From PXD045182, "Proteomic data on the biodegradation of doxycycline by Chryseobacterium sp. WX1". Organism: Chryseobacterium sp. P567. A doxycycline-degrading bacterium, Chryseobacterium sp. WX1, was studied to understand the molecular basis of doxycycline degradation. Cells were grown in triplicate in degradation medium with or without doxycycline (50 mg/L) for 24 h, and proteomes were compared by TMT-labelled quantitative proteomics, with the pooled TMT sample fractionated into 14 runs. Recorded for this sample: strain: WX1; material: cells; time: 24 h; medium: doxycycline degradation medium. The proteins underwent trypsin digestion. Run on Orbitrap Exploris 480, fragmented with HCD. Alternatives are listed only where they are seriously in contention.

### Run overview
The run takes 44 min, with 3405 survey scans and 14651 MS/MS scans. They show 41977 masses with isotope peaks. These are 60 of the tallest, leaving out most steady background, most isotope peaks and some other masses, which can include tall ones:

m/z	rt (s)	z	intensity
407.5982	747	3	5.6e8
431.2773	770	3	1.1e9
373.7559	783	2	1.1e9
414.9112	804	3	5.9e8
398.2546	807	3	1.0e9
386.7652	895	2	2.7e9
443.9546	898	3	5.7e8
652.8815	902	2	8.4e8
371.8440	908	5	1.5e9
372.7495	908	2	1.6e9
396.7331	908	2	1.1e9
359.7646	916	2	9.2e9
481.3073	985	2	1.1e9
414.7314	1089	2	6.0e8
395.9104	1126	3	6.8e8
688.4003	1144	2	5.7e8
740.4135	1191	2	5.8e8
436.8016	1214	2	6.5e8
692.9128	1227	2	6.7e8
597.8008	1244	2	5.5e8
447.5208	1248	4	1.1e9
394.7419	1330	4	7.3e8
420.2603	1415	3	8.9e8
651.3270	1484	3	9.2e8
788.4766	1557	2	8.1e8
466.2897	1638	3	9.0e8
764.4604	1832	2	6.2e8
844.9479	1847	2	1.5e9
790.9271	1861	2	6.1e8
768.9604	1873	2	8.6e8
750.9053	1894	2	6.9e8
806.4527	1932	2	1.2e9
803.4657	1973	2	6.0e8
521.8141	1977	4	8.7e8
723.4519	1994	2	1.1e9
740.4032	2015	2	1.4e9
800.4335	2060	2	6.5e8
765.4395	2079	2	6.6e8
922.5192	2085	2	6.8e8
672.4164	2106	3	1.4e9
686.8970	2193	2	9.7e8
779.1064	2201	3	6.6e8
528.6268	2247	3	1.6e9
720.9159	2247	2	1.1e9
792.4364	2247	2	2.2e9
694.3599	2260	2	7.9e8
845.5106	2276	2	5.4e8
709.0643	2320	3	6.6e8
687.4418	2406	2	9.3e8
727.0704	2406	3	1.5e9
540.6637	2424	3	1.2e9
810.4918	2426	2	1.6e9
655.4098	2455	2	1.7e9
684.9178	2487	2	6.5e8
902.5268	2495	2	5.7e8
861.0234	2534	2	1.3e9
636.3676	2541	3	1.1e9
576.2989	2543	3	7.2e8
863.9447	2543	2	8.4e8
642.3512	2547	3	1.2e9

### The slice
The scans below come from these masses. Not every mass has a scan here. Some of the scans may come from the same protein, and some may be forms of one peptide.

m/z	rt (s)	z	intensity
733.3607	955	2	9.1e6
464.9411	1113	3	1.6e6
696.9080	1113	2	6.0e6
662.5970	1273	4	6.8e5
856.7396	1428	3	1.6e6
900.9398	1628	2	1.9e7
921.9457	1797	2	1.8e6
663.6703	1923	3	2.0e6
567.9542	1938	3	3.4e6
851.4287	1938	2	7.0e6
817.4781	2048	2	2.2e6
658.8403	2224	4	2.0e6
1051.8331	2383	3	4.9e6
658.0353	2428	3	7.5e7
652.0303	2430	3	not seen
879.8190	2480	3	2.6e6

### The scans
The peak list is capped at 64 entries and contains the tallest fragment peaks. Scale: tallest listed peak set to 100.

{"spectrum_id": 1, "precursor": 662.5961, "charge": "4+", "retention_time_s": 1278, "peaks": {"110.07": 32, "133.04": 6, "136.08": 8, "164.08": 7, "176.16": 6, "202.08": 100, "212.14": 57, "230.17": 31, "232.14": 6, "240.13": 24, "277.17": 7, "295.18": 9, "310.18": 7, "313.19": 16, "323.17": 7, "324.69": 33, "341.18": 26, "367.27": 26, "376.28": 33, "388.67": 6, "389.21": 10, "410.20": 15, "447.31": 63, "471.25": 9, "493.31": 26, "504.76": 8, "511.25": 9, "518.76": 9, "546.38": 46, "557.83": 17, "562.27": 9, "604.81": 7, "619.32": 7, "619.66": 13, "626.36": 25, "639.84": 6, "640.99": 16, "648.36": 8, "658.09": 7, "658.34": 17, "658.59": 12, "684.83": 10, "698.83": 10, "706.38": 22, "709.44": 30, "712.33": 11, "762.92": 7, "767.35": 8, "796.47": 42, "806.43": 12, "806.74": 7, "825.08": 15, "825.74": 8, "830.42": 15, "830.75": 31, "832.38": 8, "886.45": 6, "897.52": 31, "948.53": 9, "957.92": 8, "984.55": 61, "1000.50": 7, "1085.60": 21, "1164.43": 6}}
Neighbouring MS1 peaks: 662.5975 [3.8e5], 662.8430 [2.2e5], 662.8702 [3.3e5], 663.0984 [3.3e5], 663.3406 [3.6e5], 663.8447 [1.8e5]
Ions assigned: 376.28 y1, 367.27 y2²⁺, 493.31 y4²⁺, 557.83 y5²⁺, 626.36 y6²⁺, 706.38 y7²⁺, 471.25 y7³⁺, 762.92 y8²⁺, 806.43 y9²⁺, 886.45 y10²⁺, 1000.50 y12²⁺, 648.36 b3, 324.69 b3²⁺, 389.21 b4²⁺, 518.76 b6²⁺, 562.27 b7²⁺, 698.83 b9²⁺, 767.35 b10²⁺, 957.92 b13²⁺, 658.09 p-H2O⁴⁺, 658.34 p-NH3⁴⁺, 110.07 imm. H, 133.04 imm. C(cam), 230.17 cleaved tag, 658.59 p-NH3⁴⁺ iso1
Possible sequences:
* (+229.16)-RFDEVC(+57.02)SLC(+57.02)HEHDK(+229.16)K(+229.16) | almost certain, 99%

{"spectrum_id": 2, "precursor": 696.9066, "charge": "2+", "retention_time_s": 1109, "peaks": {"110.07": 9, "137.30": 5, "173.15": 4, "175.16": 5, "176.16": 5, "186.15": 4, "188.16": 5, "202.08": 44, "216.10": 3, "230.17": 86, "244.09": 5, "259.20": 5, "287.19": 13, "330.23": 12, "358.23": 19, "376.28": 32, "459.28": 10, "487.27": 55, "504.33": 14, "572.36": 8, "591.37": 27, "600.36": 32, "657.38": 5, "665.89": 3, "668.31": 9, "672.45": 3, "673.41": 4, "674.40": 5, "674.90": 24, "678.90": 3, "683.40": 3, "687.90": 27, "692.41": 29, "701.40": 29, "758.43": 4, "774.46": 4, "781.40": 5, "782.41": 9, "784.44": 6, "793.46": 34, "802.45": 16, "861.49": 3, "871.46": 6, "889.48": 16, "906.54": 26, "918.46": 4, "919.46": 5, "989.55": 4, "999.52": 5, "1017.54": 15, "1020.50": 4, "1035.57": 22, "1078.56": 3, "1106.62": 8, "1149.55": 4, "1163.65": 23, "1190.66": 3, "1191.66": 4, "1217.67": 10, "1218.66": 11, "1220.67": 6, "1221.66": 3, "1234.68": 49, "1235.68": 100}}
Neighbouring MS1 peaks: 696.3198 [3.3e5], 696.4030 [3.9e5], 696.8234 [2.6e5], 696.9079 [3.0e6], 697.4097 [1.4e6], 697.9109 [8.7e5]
Ions assigned: 376.28 y1, 504.33 y2, 591.37 y3, 692.41 y4, 793.46 y5, 906.54 y6, 1106.62 y8, 287.19 b1, 358.23 b2, 487.27 b3, 600.36 b4, 701.40 b5, 802.45 b6, 889.48 b7, 1017.54 b8, 674.40 y4-H2O, 683.40 b5-H2O, 784.44 b6-H2O, 999.52 b8-H2O, 259.20 a1, 330.23 a2, 459.28 a3, 572.36 a4, 673.41 a5, 774.46 a6, 861.49 a7, 989.55 a8, 687.90 p-H2O²⁺, 216.10 SQ internal, 230.17 cleaved tag
Possible sequences:
* (+229.16)-GAELTTSQK(+229.16) | almost certain, 99%

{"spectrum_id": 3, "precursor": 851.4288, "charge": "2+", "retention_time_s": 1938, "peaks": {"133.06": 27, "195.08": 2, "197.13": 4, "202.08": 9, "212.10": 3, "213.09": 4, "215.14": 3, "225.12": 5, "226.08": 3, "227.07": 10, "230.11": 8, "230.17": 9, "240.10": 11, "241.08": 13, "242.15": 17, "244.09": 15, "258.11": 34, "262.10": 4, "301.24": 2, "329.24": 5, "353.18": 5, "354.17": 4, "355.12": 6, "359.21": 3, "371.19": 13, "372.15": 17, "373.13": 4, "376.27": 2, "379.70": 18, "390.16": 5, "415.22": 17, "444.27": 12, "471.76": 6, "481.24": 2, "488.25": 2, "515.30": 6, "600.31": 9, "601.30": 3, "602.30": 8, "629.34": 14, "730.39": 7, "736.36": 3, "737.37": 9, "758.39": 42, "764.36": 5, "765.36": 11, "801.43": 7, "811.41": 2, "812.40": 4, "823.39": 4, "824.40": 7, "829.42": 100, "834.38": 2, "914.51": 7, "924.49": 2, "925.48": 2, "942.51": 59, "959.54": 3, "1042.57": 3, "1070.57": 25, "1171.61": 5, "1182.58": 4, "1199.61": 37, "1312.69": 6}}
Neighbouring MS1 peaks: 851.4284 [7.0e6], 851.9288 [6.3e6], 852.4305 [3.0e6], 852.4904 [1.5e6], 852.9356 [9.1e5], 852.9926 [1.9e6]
Ions assigned: 133.06 y1, 262.10 y2, 390.16 y3, 329.24 b1, 444.27 b2, 515.30 b3, 629.34 b4, 758.39 b5, 829.42 b6, 942.51 b7, 1070.57 b8, 1199.61 b9, 1312.69 b10, 244.09 y2-H2O, 372.15 y3-H2O, 373.13 y3-NH3, 811.41 b6-H2O, 812.40 b6-NH3, 924.49 b7-H2O, 925.48 b7-NH3, 1182.58 b9-NH3, 301.24 a1, 730.39 a5, 801.43 a6, 914.51 a7, 1042.57 a8, 1171.61 a9, 230.11 QE-CO internal, 240.10 QE-H2O internal, 242.15 IQ internal, 258.11 QE internal, 353.18 IQE-H2O internal, 371.19 IQE internal, 230.17 cleaved tag
Possible sequences:
* (+229.16)-VDANEAIQEIQEN | almost certain, 99%

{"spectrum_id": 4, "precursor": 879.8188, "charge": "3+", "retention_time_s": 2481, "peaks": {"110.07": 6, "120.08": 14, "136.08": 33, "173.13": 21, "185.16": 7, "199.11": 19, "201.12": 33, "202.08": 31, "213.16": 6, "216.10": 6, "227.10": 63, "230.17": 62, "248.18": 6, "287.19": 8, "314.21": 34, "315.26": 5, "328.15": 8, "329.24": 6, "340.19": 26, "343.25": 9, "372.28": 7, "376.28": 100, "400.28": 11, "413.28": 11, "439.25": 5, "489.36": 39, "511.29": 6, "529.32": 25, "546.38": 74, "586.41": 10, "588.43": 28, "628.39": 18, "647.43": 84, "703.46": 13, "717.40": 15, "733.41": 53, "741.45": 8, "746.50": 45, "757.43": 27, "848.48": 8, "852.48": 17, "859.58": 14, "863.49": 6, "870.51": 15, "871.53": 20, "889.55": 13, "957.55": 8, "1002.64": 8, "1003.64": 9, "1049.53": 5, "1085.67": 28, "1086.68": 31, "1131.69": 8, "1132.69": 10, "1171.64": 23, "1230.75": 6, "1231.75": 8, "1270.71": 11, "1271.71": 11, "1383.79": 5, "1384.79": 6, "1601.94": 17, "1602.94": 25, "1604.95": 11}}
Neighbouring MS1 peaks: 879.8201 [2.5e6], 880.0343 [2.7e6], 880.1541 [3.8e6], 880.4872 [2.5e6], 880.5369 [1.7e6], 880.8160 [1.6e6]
Ions assigned: 376.28 y1, 489.36 y2, 546.38 y3, 647.43 y4, 746.50 y5, 859.58 y6, 1085.67 y8, 201.12 b2, 314.21 b3, 413.28 b4, 741.45 b7, 173.13 a2, 185.16 IV-CO internal, 199.11 TP internal, 213.16 IV internal, 216.10 SQ internal, 227.10 PE internal, 328.15 TPE internal, 340.19 PEI internal, 439.25 PEIV internal, 136.08 imm. Y, 230.17 cleaved tag, 1086.68 y8 iso1
Possible sequences:
* SLIVSQLTTEESYTPEIVTGLK(+229.16) | almost certain, 99%

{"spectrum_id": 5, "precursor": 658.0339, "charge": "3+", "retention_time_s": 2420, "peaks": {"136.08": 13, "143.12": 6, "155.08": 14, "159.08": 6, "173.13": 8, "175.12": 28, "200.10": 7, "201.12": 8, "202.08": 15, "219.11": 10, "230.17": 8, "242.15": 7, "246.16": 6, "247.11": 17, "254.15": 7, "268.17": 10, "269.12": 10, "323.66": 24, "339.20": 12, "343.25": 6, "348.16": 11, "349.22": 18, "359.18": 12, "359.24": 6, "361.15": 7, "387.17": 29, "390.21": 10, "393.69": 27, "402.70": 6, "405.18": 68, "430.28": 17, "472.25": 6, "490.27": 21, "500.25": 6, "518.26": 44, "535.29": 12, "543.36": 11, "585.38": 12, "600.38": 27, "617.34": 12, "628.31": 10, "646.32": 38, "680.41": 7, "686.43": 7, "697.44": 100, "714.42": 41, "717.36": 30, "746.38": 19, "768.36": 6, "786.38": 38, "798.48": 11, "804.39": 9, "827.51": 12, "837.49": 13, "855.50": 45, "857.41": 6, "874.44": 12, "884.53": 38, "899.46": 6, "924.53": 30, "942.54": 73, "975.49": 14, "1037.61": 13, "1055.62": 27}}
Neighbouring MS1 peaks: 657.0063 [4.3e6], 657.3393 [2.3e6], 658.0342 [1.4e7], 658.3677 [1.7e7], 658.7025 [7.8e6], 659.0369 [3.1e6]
Ions assigned: 175.12 y1, 390.21 y3, 617.34 y5, 746.38 y6, 874.44 y7, 975.49 y8, 343.25 b1, 585.38 b3, 714.42 b4, 827.51 b5, 884.53 b6, 857.41 y7-NH3, 686.43 a4, 230.17 cleaved tag
Possible sequences:
* (+229.16)-LLEEIGLTQENLSQR | almost certain, 99%

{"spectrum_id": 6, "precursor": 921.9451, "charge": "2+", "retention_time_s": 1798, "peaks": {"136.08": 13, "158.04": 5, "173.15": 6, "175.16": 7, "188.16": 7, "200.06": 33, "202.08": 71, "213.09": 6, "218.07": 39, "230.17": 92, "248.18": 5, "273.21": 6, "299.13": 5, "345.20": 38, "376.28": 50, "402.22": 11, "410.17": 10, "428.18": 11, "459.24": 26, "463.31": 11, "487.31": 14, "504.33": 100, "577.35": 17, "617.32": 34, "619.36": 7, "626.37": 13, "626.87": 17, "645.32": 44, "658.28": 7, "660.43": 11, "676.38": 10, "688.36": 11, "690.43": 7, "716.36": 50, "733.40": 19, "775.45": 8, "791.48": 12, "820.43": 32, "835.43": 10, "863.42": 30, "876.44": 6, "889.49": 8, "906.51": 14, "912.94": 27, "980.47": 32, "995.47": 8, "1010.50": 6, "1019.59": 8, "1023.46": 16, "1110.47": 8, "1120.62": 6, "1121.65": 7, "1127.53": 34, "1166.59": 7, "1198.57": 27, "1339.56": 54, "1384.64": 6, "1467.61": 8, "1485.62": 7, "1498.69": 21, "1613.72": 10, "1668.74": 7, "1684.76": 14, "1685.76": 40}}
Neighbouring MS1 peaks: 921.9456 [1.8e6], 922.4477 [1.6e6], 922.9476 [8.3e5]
Ions assigned: 376.28 y1, 504.33 y2, 619.36 y3, 676.38 y4, 733.40 y5, 820.43 y6, 980.47 y7, 1127.53 y8, 1198.57 y9, 1384.64 y10, 1498.69 y12, 345.20 b1, 402.22 b2, 459.24 b3, 645.32 b4, 716.36 b5, 863.42 b6, 1023.46 b7, 1339.56 b11, 1467.61 b12, 487.31 y2-NH3, 617.32 a4, 688.36 a5, 835.43 a6, 995.47 a7, 912.94 p-H2O²⁺, 230.17 cleaved tag
Possible sequences:
* (+229.16)-DGGWAFC(+57.02)SGGDQK(+229.16) | almost certain, 99%

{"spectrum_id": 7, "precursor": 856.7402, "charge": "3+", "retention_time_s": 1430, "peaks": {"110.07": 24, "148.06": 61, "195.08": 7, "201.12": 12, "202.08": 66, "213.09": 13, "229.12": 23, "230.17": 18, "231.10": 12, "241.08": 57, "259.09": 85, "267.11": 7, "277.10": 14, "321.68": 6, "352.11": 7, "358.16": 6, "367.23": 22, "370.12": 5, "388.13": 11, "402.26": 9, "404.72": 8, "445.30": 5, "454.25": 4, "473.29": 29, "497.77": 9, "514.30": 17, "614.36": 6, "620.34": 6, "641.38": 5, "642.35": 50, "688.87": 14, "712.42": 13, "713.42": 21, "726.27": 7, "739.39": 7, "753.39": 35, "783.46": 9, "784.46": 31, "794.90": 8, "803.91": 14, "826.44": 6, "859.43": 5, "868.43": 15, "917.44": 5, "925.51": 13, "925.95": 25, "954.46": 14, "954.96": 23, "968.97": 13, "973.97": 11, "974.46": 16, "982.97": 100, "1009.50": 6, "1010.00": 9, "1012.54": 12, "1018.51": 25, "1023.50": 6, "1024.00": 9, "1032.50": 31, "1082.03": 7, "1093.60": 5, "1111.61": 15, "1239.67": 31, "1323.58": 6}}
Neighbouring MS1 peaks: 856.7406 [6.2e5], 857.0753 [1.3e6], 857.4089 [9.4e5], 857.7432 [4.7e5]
Ions assigned: 148.06 y1, 277.10 y2, 367.23 b1, 514.30 b2, 642.35 b3, 321.68 b3²⁺, 826.44 b5, 925.51 b6, 1012.54 b7, 1111.61 b8, 1239.67 b9, 620.34 b9²⁺, 688.87 b10²⁺, 753.39 b11²⁺, 803.91 b12²⁺, 868.43 b13²⁺, 925.95 b14²⁺, 954.46 b15²⁺, 982.97 b16²⁺, 1032.50 b17²⁺, 1082.03 b18²⁺, 259.09 y2-H2O, 388.13 y3-H2O, 404.72 b5-H2O²⁺, 454.25 b6-H2O²⁺, 497.77 b7-H2O²⁺, 1093.60 b8-H2O, 794.90 b12-H2O²⁺, 859.43 b13-H2O²⁺, 917.44 b14-NH3²⁺, 973.97 b16-H2O²⁺, 974.46 b16-NH3²⁺, 1023.50 b17-H2O²⁺, 1024.00 b17-NH3²⁺, 614.36 a3, 201.12 VE-CO internal, 213.09 ET-H2O internal, 229.12 VE internal, 231.10 ET internal, 267.11 HE internal, 358.16 VEE internal, 110.07 imm. H, 230.17 cleaved tag, 954.96 b15²⁺ iso1
Possible sequences:
* (+229.16)-HFQPSVSVQHETEDGGVVEEE | almost certain, 99%

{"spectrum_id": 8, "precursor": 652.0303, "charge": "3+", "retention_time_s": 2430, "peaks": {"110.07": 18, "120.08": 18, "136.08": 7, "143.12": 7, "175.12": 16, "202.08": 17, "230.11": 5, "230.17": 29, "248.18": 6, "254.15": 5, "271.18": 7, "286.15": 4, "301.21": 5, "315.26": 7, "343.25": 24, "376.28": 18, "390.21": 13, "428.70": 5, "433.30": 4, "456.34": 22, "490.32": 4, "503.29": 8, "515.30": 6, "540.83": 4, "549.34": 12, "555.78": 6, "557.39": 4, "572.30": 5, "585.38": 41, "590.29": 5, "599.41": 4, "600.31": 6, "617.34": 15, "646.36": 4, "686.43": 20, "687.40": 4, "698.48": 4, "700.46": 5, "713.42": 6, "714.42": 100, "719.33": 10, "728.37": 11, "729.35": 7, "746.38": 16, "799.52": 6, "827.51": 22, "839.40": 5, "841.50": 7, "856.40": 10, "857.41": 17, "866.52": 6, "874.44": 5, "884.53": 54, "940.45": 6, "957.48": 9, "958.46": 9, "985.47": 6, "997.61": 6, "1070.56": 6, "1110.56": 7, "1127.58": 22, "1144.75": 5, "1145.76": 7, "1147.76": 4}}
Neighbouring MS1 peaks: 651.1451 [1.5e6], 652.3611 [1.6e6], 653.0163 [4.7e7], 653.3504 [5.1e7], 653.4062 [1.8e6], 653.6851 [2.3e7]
Against scan 5, this peptide measures about 18.01 Da lighter. Recurring here: scan 5's b4, b5, b6, y1, y3, y5, y6 and y7. Shifted by that mass: scan 5's y8 to 957.48.
Ions assigned: 175.12 y1, 390.21 y3, 503.29 y4, 617.34 y5, 746.38 y6, 874.44 y7, 957.48 y8, 1070.56 y9, 1127.58 y10, 343.25 b1, 456.34 b2, 585.38 b3, 714.42 b4, 827.51 b5, 884.53 b6, 997.61 b7, 286.15 y2-NH3, 600.31 y5-NH3, 728.37 y6-H2O, 729.35 y6-NH3, 857.41 y7-NH3, 940.45 y8-NH3, 1110.56 y10-NH3, 555.78 y10-NH3²⁺, 866.52 b6-H2O, 315.26 a1, 557.39 a3, 686.43 a4, 799.52 a5, 646.36 p-NH3³⁺, 254.15 GLT(-18.01) internal, 230.17 cleaved tag
Possible sequences:
* (+229.16)-LLEEIGLT(-18.01)QENLSQR | highly likely, 90%

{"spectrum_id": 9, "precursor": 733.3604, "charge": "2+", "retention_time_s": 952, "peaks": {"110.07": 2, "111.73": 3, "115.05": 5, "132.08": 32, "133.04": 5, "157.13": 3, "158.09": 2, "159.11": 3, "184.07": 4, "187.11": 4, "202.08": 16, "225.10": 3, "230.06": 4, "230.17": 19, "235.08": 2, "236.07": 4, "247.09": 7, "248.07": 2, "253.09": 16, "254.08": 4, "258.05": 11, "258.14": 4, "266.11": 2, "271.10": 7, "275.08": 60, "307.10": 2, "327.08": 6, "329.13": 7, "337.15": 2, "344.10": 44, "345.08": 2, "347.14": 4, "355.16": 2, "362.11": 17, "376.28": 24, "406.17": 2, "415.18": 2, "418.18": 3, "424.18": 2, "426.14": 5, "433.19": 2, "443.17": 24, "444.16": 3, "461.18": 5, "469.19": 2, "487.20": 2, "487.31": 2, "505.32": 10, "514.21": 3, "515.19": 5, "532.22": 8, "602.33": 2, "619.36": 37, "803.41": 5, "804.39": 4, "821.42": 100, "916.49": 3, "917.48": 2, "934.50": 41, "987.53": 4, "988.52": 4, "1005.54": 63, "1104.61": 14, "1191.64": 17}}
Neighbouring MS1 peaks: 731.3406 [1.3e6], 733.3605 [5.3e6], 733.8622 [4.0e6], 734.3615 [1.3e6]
Ions assigned: 376.28 y1, 505.32 y2, 619.36 y3, 821.42 y5, 934.50 y6, 1005.54 y7, 1104.61 y8, 1191.64 y9, 275.08 b2, 362.11 b3, 461.18 b4, 532.22 b5, 487.31 y2-H2O, 602.33 y3-NH3, 803.41 y5-H2O, 804.39 y5-NH3, 916.49 y6-H2O, 917.48 y6-NH3, 987.53 y7-H2O, 988.52 y7-NH3, 258.05 b2-NH3, 344.10 b3-H2O, 345.08 b3-NH3, 443.17 b4-H2O, 444.16 b4-NH3, 514.21 b5-H2O, 515.19 b5-NH3, 247.09 a2, 433.19 a4, 159.11 SV-CO internal, 187.11 SV internal, 230.06 C(+57.02)S-H2O internal, 248.07 C(+57.02)S internal, 258.14 SVA internal, 329.13 C(+57.02)SV-H2O internal, 347.14 C(+57.02)SV internal, 418.18 C(+57.02)SVA internal, 133.04 imm. C(cam), 230.17 cleaved tag
Possible sequences:
* NC(+57.02)SVAISDNEK(+229.16) | almost certain, 99%

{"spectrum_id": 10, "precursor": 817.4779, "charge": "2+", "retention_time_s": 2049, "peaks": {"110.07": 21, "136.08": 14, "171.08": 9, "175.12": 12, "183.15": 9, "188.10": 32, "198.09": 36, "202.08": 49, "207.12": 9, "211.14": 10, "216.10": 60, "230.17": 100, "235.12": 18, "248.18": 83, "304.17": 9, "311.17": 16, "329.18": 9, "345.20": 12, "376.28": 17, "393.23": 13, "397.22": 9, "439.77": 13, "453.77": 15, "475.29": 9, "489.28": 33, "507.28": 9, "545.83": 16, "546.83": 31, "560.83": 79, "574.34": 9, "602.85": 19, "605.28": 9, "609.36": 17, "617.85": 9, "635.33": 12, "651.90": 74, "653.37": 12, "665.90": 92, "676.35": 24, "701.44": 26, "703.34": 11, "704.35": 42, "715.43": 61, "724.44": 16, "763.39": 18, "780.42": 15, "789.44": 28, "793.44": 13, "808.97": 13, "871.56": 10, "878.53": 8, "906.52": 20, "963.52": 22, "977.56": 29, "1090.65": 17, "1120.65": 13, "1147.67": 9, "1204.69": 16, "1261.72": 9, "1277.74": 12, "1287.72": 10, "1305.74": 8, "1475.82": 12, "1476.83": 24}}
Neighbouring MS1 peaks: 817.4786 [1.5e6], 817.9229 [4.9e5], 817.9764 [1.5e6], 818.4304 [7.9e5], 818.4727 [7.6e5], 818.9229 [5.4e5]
Ions assigned: 304.17 y2, 871.56 y5, 393.23 b1, 507.28 b2, 635.33 b3, 763.39 b4, 1120.65 b5, 560.83 b5²⁺, 609.36 b6²⁺, 665.90 b7²⁺, 715.43 b8²⁺, 808.97 p-NH3²⁺, 136.08 imm. Y, 230.17 cleaved tag
Possible sequences:
* (+229.16)-YNQQK(+229.16)PIVW | almost certain, 99%

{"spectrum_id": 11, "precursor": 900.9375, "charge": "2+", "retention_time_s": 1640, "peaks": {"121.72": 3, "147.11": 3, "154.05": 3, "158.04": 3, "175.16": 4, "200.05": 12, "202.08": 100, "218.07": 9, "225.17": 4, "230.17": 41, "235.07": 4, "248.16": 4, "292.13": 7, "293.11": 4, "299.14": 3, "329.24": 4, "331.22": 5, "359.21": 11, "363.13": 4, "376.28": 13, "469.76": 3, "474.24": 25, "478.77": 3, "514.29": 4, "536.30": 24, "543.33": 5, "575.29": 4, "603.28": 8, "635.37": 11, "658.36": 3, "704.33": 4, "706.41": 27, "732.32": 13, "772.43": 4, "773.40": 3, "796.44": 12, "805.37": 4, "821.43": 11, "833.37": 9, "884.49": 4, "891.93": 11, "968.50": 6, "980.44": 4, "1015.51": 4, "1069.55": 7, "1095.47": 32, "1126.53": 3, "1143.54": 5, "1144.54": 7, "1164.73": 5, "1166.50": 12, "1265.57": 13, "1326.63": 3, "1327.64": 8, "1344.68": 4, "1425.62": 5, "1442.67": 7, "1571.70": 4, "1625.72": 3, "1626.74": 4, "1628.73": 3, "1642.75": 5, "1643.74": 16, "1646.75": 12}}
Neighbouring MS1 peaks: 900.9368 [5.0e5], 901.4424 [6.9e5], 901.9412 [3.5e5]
Ions assigned: 376.28 y1, 536.30 y2, 635.37 y3, 706.41 y4, 821.43 y5, 968.50 y6, 1069.55 y7, 1327.64 y9, 1442.67 y10, 359.21 b1, 474.24 b2, 603.28 b3, 732.32 b4, 833.37 b5, 980.44 b6, 1095.47 b7, 1166.50 b8, 1265.57 b9, 331.22 a1, 575.29 a3, 704.33 a4, 805.37 a5, 891.93 p-H2O²⁺, 230.17 cleaved tag
Possible sequences:
* (+229.16)-EDEETFDAVC(+57.02)K(+229.16) | almost certain, 99%

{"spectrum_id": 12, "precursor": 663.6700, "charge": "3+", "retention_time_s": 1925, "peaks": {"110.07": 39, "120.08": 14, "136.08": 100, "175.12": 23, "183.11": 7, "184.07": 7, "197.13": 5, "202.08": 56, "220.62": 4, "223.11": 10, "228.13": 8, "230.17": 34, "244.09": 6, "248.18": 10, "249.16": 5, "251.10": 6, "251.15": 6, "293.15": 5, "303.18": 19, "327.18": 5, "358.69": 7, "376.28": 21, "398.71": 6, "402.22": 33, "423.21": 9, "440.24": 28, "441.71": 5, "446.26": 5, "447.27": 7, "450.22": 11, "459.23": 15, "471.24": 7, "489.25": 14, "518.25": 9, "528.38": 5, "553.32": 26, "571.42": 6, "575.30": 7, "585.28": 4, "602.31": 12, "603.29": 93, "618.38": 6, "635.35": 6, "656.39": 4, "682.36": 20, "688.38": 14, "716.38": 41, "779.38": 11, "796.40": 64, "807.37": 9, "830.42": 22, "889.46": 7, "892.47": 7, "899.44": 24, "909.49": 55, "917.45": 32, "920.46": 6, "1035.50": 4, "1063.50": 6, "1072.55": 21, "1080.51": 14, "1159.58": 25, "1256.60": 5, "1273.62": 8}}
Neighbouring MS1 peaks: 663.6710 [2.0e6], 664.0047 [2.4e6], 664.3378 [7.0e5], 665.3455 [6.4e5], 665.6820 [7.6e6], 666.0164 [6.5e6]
Ions assigned: 175.12 y1, 303.18 y2, 440.24 y3, 220.62 y3²⁺, 553.32 y4, 682.36 y5, 796.40 y6, 398.71 y6²⁺, 909.49 y7, 1072.55 y8, 1159.58 y9, 1273.62 y10, 402.22 b2, 489.25 b3, 603.29 b4, 716.38 b5, 830.42 b6, 917.45 b7, 1080.51 b8, 423.21 y3-NH3, 779.38 y6-NH3, 892.47 y7-NH3, 1256.60 y10-NH3, 471.24 b3-H2O, 585.28 b4-H2O, 899.44 b7-H2O, 575.30 a4, 688.38 a5, 889.46 a7, 223.11 SY-CO internal, 228.13 NL internal, 244.09 NE internal, 251.10 SY internal, 251.15 LH internal, 110.07 imm. H, 136.08 imm. Y, 230.17 cleaved tag
Possible sequences:
* (+229.16)-GN(+0.98)SNLNSYLNELHQR | almost certain, 98%

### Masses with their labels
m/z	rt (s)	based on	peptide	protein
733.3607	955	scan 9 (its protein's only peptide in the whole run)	NC(+57.02)SVAISDNEK(+229.16)	tsaB (rests on one peptide)
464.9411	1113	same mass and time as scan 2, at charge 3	(+229.16)-GAELTTSQK(+229.16)	Proline dehydrogenase (A0A411DIB4)
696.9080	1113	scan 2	(+229.16)-GAELTTSQK(+229.16)	Proline dehydrogenase (A0A411DIB4)
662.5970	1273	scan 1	(+229.16)-RFDEVC(+57.02)SLC(+57.02)HEHDK(+229.16)K(+229.16)	Proline dehydrogenase (A0A411DIB4)
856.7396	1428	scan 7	(+229.16)-HFQPSVSVQHETEDGGVVEEE	Type VI secretion system contractile sheath small subunit (A0A411DQP1)
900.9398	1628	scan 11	(+229.16)-EDEETFDAVC(+57.02)K(+229.16)	Proline dehydrogenase (A0A411DIB4)
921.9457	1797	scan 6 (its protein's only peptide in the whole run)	(+229.16)-DGGWAFC(+57.02)SGGDQK(+229.16)	menB (rests on one peptide)
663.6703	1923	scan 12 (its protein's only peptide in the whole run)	(+229.16)-GN(+0.98)SNLNSYLNELHQR	YjgP/YjgQ family permease (A0A411DRB7) (rests on one peptide)
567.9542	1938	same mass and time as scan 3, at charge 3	(+229.16)-VDANEAIQEIQEN	Type VI secretion system contractile sheath small subunit (A0A411DQP1)
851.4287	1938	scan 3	(+229.16)-VDANEAIQEIQEN	Type VI secretion system contractile sheath small subunit (A0A411DQP1)
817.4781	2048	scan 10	(+229.16)-YNQQK(+229.16)PIVW	Proline dehydrogenase (A0A411DIB4)
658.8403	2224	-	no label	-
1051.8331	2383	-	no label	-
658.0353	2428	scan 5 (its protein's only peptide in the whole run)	(+229.16)-LLEEIGLTQENLSQR	ParB/RepB/Spo0J family partition protein (A0A5R9PPI8) (rests on one peptide)
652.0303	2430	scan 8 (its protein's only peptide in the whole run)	(+229.16)-LLEEIGLT(-18.01)QENLSQR	ParB/RepB/Spo0J family partition protein (A0A5R9PPI8) (rests on one peptide)
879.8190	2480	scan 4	SLIVSQLTTEESYTPEIVTGLK(+229.16)	Type VI secretion system contractile sheath small subunit (A0A411DQP1)

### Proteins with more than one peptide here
- Scans 1, 2, 10 and 11: 4 peptides of Proline dehydrogenase (EU348_02660, A0A411DIB4, Chryseobacterium indologenes). These scans cover residues 98-108, 145-153, 162-176 and 201-209 of its 388 residues.
- Scans 3, 4 and 7: 3 peptides of Type VI secretion system contractile sheath small subunit (EU348_16565, A0A411DQP1, Chryseobacterium indologenes). These scans cover residues 53-65, 67-88 and 96-116 of its 186 residues.